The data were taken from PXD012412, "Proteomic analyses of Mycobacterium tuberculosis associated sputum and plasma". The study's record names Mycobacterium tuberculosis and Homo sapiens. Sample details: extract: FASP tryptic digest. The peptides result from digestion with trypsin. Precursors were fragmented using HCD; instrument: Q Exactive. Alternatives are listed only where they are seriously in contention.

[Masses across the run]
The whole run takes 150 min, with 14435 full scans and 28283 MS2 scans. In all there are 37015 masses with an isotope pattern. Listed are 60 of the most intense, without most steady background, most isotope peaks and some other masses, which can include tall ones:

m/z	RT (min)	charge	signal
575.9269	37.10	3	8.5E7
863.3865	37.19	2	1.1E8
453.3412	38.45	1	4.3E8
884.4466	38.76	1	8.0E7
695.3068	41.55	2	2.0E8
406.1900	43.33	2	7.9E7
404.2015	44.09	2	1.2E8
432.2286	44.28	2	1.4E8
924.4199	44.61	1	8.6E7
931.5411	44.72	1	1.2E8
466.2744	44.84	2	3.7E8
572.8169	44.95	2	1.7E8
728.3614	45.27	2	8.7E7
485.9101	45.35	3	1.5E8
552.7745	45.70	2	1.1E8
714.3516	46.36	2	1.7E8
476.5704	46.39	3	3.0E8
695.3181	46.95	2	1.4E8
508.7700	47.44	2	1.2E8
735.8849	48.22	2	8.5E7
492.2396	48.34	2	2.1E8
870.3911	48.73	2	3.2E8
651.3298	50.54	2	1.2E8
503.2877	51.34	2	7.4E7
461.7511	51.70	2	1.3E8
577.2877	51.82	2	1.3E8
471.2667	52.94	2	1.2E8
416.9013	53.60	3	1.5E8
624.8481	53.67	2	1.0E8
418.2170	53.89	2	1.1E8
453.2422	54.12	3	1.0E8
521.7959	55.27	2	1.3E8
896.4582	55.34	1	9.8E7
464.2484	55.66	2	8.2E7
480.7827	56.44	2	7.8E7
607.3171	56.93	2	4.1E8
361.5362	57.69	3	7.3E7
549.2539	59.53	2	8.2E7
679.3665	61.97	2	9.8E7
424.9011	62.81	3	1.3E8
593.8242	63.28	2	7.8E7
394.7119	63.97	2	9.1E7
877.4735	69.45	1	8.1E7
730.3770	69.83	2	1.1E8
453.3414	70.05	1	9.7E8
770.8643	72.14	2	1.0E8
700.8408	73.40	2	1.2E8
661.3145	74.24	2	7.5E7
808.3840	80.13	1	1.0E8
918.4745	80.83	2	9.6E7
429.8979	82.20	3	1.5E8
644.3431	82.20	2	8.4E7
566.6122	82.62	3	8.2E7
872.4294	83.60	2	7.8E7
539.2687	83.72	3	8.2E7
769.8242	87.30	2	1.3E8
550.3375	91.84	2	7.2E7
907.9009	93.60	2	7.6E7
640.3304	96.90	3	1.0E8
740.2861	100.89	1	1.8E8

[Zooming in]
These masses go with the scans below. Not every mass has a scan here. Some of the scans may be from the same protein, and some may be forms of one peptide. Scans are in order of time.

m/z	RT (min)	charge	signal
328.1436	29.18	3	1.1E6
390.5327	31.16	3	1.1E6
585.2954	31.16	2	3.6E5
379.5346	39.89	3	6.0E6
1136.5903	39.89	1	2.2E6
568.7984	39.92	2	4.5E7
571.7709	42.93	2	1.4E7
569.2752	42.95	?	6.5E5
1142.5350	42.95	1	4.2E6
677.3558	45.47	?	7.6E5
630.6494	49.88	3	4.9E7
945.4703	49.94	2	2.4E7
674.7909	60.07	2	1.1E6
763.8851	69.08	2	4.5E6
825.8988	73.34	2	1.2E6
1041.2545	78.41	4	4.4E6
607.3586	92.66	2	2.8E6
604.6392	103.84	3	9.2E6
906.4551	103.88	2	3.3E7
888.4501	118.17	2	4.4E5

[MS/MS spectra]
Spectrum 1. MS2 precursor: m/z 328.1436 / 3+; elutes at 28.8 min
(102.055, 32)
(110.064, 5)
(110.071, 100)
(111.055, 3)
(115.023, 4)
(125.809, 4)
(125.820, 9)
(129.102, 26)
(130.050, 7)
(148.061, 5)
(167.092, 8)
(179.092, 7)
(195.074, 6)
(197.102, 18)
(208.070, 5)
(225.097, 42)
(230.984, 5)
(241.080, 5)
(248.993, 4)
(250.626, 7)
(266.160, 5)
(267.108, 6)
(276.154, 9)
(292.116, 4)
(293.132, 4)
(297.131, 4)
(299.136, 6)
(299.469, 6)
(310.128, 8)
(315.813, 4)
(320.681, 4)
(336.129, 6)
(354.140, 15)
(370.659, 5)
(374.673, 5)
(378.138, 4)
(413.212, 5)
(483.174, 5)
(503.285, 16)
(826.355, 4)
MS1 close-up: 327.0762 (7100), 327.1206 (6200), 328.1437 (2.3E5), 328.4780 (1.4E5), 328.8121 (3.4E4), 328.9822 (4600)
Matched peaks: 102.055 immonium E; 110.071 immonium H; 130.050 y1-H2O; 148.061 y1; 197.102 a2; 225.097 b2; 250.626 y4^2+; 266.160 internal HK; 267.108 internal HE; 276.154 y2; 299.136 y7^3+; 299.469 y7^3+ isotope; 336.129 b3-H2O; 354.140 b3; 370.659 y6-H2O^2+; 413.212 y3; 483.174 b4
Peptide: SHEESHKE
Conf.: confident
Source protein: Protein S100-A8 (S100A8, P05109)

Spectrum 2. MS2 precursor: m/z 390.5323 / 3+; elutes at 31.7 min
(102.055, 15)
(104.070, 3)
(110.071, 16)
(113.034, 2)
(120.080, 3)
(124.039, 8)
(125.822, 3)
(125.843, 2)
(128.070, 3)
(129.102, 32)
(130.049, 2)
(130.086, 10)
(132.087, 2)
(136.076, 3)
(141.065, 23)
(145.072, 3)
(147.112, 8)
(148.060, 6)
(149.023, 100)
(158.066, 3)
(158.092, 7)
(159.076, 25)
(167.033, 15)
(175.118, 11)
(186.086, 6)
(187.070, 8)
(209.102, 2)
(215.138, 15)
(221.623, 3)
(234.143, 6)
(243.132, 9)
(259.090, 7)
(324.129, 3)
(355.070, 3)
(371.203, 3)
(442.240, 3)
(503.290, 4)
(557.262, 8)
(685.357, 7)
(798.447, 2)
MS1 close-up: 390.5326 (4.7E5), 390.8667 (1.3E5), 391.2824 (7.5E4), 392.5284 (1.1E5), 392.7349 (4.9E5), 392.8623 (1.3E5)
Matched peaks: 102.055 immonium E; 110.071 immonium H; 129.102 y1-H2O; 130.086 y1-NH3; 147.112 y1; 159.076 a2; 187.070 b2; 221.623 y4^2+; 234.143 y2; 324.129 internal DAH; 371.203 y3; 442.240 y4; 557.262 y5; 685.357 y6; 798.447 y7
Peptide: GENALKDAHSK
Conf.: confident
Source protein: Keratin, type II cytoskeletal 4 (KRT4, P19013) (or a close relative), a common contaminant

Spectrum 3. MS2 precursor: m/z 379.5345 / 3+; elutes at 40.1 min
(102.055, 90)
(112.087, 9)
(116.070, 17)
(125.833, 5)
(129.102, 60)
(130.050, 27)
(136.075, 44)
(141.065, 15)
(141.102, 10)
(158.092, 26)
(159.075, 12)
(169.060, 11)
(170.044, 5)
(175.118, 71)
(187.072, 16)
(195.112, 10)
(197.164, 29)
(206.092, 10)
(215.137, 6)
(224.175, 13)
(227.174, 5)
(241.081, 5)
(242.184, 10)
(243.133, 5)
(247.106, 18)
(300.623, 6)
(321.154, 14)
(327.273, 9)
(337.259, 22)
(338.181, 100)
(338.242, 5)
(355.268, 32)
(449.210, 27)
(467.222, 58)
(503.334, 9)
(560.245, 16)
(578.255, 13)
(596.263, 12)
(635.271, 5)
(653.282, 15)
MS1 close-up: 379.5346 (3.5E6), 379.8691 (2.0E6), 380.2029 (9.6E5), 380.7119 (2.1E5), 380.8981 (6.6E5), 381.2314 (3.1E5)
Matched peaks: 102.055 immonium E; 112.087 immonium R-NH3; 136.075 immonium Y; 158.092 y1-NH3; 159.075 internal EG-CO; 169.060 internal EG-H2O; 175.118 y1; 187.072 internal EG; 215.137 internal LE-CO; 224.175 b2-H2O; 227.174 internal LL; 242.184 b2; 243.133 internal LE; 321.154 y2-NH3; 327.273 a3; 337.259 b3-H2O; 338.181 y2; 338.242 b3-NH3; 355.268 b3; 449.210 y3-H2O; 467.222 y3; 578.255 y4-H2O; 596.263 y4; 635.271 y5-H2O; 653.282 y5
Peptide: KLLEGEEYR
Conf.: confident
Source protein: Keratin, type II cytoskeletal 4 (KRT4, P19013) (or a close relative), a common contaminant

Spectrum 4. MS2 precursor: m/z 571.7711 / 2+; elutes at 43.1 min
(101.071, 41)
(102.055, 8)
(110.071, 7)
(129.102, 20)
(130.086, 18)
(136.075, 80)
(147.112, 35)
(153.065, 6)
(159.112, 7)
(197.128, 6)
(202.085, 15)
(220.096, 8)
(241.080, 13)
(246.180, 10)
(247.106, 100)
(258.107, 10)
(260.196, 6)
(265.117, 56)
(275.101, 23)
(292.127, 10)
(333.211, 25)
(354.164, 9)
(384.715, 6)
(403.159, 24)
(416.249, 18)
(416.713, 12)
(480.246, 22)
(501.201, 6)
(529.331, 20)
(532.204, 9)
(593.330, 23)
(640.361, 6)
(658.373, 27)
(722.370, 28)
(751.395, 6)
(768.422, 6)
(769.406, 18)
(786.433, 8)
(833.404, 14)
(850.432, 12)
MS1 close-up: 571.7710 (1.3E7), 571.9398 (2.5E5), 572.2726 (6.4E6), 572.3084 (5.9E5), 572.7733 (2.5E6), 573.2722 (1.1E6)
Matched peaks: 101.071 immonium Q; 102.055 a1; 129.102 y1-H2O; 130.086 y1-NH3; 136.075 immonium Y; 147.112 y1; 246.180 y2; 258.107 internal QE; 265.117 a2; 275.101 b2-H2O; 292.127 internal YQ; 333.211 y3; 403.159 b3-H2O; 416.249 y4-CH4SO; 416.713 y7-H2O^2+; 480.246 y4; 529.331 y5-CH4SO; 532.204 b4-H2O; 593.330 y5; 658.373 y6-CH4SO; 722.370 y6; 786.433 y7-CH4SO; 833.404 y7-NH3; 850.432 y7
Peptide: EYQELM[Oxidation]SVK
Conf.: confident
Source protein: Keratin, type II cytoskeletal 4 (KRT4, P19013) (or a close relative), a common contaminant

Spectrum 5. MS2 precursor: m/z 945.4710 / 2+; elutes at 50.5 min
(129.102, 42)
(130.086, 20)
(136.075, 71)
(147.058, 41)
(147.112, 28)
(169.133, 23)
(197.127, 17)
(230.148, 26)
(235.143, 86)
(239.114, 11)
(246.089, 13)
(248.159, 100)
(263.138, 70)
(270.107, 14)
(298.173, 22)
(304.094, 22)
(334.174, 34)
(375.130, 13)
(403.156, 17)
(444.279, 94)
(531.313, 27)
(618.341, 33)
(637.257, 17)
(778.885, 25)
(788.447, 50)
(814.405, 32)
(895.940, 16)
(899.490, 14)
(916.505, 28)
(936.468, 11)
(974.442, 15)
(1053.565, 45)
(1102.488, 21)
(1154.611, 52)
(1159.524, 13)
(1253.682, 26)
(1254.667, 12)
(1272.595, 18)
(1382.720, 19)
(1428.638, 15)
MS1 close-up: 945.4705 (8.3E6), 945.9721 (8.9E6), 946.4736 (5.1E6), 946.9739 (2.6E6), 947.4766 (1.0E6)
Matched peaks: 129.102 y1-H2O; 130.086 y1-NH3; 136.075 immonium Y; 147.112 y1; 169.133 internal PV-CO; 197.127 internal PV; 230.148 y2-H2O; 235.143 a2; 239.114 internal TH; 246.089 internal AC[Propionamide]; 248.159 y2; 263.138 b2; 298.173 internal PVT; 304.094 internal C[Propionamide]E; 334.174 b3; 375.130 internal AC[Propionamide]E; 444.279 y4; 531.313 y5; 618.341 y6; 637.257 b5; 778.885 y14^2+; 788.447 y8; 814.405 y15^2+; 895.940 y16^2+; 916.505 y9; 936.468 parent-H2O^2+; 974.442 b8; 1053.565 y10; 1102.488 b9; 1154.611 y11; 1159.524 b10; 1253.682 y12; 1272.595 b11; 1382.720 y13; 1428.638 b13-H2O
Peptide: VYAC[Propionamide]EVTHQGLSSPVTK
Conf.: fairly confident
Source protein: Immunoglobulin kappa light chain (P0DOX7) (or a close relative)

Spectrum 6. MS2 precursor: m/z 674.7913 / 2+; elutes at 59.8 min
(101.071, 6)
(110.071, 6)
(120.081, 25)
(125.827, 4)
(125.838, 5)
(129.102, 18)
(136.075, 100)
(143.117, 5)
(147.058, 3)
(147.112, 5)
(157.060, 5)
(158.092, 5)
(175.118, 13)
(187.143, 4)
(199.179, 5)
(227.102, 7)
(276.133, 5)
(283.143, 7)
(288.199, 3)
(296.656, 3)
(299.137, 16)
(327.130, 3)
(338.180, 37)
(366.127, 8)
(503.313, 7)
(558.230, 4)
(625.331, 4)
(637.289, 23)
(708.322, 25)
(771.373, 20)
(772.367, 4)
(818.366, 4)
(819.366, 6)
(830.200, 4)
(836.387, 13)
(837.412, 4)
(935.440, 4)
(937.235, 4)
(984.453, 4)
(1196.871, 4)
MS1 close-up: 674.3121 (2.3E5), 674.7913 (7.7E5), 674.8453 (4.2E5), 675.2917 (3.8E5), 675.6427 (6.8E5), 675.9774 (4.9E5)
Matched peaks: 101.071 immonium Q; 120.081 immonium F; 136.075 immonium Y; 158.092 y1-NH3; 175.118 y1; 276.133 internal FQ; 338.180 y2; 366.127 b3; 637.289 y5; 708.322 y6; 818.366 y7-H2O; 836.387 y7
Peptide: SDYFQAPSDYR
Conf.: confident
Source protein: Galectin-3-binding protein (LGALS3BP, Q08380)

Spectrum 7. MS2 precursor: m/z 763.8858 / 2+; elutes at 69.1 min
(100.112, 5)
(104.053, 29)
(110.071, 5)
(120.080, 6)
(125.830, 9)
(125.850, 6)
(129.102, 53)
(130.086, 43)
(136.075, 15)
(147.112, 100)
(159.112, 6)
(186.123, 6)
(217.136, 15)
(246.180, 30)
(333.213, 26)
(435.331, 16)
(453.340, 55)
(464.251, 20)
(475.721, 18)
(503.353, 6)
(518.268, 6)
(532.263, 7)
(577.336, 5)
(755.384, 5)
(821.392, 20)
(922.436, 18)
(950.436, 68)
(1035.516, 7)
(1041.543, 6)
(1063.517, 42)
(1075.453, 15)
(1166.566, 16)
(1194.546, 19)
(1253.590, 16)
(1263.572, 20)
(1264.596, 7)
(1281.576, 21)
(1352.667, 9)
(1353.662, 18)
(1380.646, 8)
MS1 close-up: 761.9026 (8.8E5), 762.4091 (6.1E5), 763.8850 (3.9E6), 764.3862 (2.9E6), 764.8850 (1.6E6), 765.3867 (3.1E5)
Compared with scan 4, this peptide measures about 384.23 Da heavier. Shared peaks include that scan's y1, y2 and y3.
Matched peaks: 104.053 immonium M; 129.102 y1-H2O; 130.086 y1-NH3; 136.075 immonium Y; 147.112 y1; 217.136 a2; 246.180 y2; 333.213 y3; 464.251 y4; 475.721 b7^2+; 532.263 b8^2+; 577.336 y5; 821.392 b6; 922.436 a7; 950.436 b7; 1063.517 b8; 1263.572 b10-H2O; 1352.667 a11; 1380.646 b11
Peptide: MLREYQELMSVK
Conf.: confident
Source protein: Keratin, type II cytoskeletal 4 (KRT4, P19013) (or a close relative), a common contaminant

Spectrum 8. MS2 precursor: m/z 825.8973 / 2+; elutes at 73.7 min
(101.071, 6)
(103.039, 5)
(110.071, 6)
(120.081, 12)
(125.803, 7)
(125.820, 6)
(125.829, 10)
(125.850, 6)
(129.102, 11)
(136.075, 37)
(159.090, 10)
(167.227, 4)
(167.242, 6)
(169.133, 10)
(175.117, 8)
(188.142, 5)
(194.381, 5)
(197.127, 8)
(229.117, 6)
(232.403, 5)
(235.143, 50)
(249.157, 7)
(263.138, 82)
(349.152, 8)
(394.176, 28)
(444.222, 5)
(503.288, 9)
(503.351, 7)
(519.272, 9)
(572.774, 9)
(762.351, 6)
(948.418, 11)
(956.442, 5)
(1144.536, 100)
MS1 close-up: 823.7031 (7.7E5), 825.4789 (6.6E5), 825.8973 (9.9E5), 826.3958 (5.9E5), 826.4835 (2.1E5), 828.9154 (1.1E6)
Matched peaks: 101.071 immonium Q; 136.075 immonium Y; 169.133 internal PV-CO; 175.117 y1; 197.127 internal PV; 235.143 a2; 263.138 b2; 394.176 b3; 519.272 y4; 572.774 y10^2+; 762.351 y6; 948.418 y8; 1144.536 y10
Peptide: YVMLPVADQDQCIR
Conf.: confident
Source protein: Haptoglobin (HP, P00738)

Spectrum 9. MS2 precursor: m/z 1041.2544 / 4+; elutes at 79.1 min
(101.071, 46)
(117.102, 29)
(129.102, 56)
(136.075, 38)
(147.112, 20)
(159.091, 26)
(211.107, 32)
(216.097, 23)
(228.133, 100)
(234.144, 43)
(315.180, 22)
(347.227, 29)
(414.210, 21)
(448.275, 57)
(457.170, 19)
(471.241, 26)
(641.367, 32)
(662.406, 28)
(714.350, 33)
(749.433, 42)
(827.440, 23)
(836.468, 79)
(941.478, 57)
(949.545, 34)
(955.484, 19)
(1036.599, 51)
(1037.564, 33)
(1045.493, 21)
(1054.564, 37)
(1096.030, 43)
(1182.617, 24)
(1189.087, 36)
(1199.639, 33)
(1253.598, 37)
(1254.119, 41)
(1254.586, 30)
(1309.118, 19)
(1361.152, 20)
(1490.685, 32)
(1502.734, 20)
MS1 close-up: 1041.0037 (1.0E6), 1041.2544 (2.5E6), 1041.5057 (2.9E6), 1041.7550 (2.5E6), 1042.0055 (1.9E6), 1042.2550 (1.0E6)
Matched peaks: 101.071 immonium Q; 129.102 y1-H2O; 136.075 immonium Y; 147.112 y1; 159.091 immonium W; 211.107 b2-NH3; 216.097 internal QS; 228.133 b2; 234.144 y2; 315.180 internal WK; 347.227 y3; 414.210 b3; 448.275 y4; 471.241 b8^2+; 641.367 b5; 662.406 y6; 749.433 y7; 836.468 y8; 941.478 b8; 949.545 y9; 1036.599 y10; 1045.493 y19^2+; 1054.564 b9; 1096.030 y20^2+; 1182.617 b10; 1189.087 y22^2+; 1199.639 y11; 1253.598 y23^2+; 1309.118 y24-NH3^2+; 1361.152 y25^2+; 1502.734 y14
Peptide: VQWKVDNALQSGNSQESVTEQDSKDSTYSLSSTLTLSK at M+1
Conf.: fairly confident
Close rivals: VQWKVDNALQSGN[Deamidated]SQESVTEQDSKDSTYSLSSTLTLSK [doubtful]
A deamidated peptide is hard to tell from a heavier isotope of the unmodified one.
Source protein: Immunoglobulin kappa light chain (P0DOX7) (or a close relative)

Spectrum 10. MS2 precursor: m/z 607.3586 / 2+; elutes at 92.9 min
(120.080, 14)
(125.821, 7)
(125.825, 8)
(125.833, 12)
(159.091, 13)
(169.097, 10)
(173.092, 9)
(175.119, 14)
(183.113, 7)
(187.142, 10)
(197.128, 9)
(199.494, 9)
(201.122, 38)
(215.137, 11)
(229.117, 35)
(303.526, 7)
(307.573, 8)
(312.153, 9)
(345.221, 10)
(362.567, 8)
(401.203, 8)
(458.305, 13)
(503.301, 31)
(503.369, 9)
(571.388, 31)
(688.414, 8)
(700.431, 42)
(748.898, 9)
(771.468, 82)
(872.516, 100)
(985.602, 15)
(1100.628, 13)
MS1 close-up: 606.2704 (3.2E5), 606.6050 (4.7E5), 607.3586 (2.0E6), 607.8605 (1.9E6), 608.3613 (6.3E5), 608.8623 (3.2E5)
Matched peaks: 173.092 internal TA; 175.119 y1; 187.142 internal IT-CO; 197.128 internal IT-H2O; 201.122 a2; 215.137 internal IT; 229.117 b2; 345.221 y3; 401.203 internal DITA; 458.305 y4; 571.388 y5; 700.431 y6; 771.468 y7; 872.516 y8; 985.602 y9; 1100.628 y10
Peptide: LDITAEILAVR
Conf.: confident
Source protein: BPI fold-containing family A member 1 (BPIFA1, Q9NP55)

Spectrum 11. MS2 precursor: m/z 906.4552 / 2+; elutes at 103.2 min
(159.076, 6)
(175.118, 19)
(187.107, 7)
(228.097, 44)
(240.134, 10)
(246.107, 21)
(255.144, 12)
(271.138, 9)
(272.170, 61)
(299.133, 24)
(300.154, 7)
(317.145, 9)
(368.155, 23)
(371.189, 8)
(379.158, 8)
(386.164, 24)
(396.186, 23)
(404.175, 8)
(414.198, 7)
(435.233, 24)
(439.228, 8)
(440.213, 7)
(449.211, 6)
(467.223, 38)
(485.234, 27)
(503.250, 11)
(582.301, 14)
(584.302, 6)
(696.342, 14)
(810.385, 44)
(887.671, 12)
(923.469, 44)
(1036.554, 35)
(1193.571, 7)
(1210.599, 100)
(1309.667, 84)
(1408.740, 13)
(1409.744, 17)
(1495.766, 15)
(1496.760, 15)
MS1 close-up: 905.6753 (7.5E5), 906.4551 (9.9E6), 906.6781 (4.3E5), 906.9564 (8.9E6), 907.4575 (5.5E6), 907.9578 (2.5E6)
Matched peaks: 159.076 internal GT; 175.118 y1; 187.107 internal SV; 228.097 b3-H2O; 246.107 b3; 255.144 y2-NH3; 272.170 y2; 299.133 b4-H2O; 317.145 b4; 386.164 b5-H2O; 404.175 b5; 435.233 y3; 485.234 b6-H2O; 582.301 y4; 584.302 b7-H2O; 696.342 y5; 810.385 y6; 923.469 y7; 1036.554 y8; 1193.571 y9-NH3; 1210.599 y9; 1309.667 y10; 1408.740 y11; 1409.744 y11 isotope; 1495.766 y12; 1496.760 y12 isotope
Peptide: SGTASVVC[Propionamide]LLNNFYPR
Conf.: fairly confident
Source protein: Immunoglobulin kappa light chain (P0DOX7) (or a close relative)

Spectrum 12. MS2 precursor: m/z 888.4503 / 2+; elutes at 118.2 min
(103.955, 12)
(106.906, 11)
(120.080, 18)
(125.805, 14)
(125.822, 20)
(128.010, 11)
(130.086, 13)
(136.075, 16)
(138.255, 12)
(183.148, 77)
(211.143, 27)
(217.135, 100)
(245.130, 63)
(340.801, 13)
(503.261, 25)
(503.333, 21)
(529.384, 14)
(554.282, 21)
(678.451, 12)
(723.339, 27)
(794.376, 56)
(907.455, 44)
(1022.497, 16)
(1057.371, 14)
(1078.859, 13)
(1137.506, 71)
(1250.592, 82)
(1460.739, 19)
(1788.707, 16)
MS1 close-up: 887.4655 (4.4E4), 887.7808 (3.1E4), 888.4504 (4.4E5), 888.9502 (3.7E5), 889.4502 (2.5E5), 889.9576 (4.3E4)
Matched peaks: 120.080 immonium F; 130.086 y1-NH3; 217.135 a2; 245.130 b2; 907.455 y8
Peptide: IMFQLFSDICPKTCK at M+2
Conf.: doubtful
Source protein: NK-tumor recognition protein (NKTR, P30414), if the peptide is right

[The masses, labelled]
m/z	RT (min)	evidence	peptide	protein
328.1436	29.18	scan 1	SHEESHKE	S100A8
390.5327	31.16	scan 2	GENALKDAHSK	KRT4 (or a close relative), a contaminant
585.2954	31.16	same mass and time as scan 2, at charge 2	GENALKDAHSK	KRT4 (or a close relative), a contaminant
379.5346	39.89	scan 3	KLLEGEEYR	KRT4 (or a close relative), a contaminant
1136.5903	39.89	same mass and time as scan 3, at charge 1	KLLEGEEYR	KRT4 (or a close relative), a contaminant
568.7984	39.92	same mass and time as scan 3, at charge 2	KLLEGEEYR	KRT4 (or a close relative), a contaminant
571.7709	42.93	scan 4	EYQELM[Oxidation]SVK	KRT4 (or a close relative), a contaminant
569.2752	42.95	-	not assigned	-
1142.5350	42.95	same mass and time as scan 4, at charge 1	EYQELM[Oxidation]SVK	KRT4 (or a close relative), a contaminant
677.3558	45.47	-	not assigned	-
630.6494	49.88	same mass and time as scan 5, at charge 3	VYAC[Propionamide]EVTHQGLSSPVTK	Immunoglobulin kappa light chain (P0DOX7) (or a close relative)
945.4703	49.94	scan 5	VYAC[Propionamide]EVTHQGLSSPVTK	Immunoglobulin kappa light chain (P0DOX7) (or a close relative)
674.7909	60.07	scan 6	SDYFQAPSDYR	LGALS3BP
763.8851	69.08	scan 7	MLREYQELMSVK	KRT4 (or a close relative), a contaminant
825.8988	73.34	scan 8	YVMLPVADQDQCIR	HP
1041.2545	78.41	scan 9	VQWKVDNALQSGNSQESVTEQDSKDSTYSLSSTLTLSK at M+1	Immunoglobulin kappa light chain (P0DOX7) (or a close relative)
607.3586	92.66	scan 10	LDITAEILAVR	BPIFA1
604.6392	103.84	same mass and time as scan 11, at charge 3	SGTASVVC[Propionamide]LLNNFYPR	Immunoglobulin kappa light chain (P0DOX7) (or a close relative)
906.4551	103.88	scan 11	SGTASVVC[Propionamide]LLNNFYPR	Immunoglobulin kappa light chain (P0DOX7) (or a close relative)
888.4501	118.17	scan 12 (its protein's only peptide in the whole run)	IMFQLFSDICPKTCK at M+2 (only a guess)	NKTR, if the peptide is right (rests on one peptide)

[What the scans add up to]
- Scans 2, 3, 4 and 7: 4 peptides of Keratin, type II cytoskeletal 4 (KRT4, P19013), a common contaminant. These scans cover residues 390-400, 418-429 and 441-449 of its 520 residues. 2 of the peptides could also come from a close relative.
- Scans 5, 9 and 11: 3 peptides of Immunoglobulin kappa light chain (P0DOX7). These scans cover residues 127-142, 146-183 and 191-207 of its 214 residues. Each could also come from a close relative.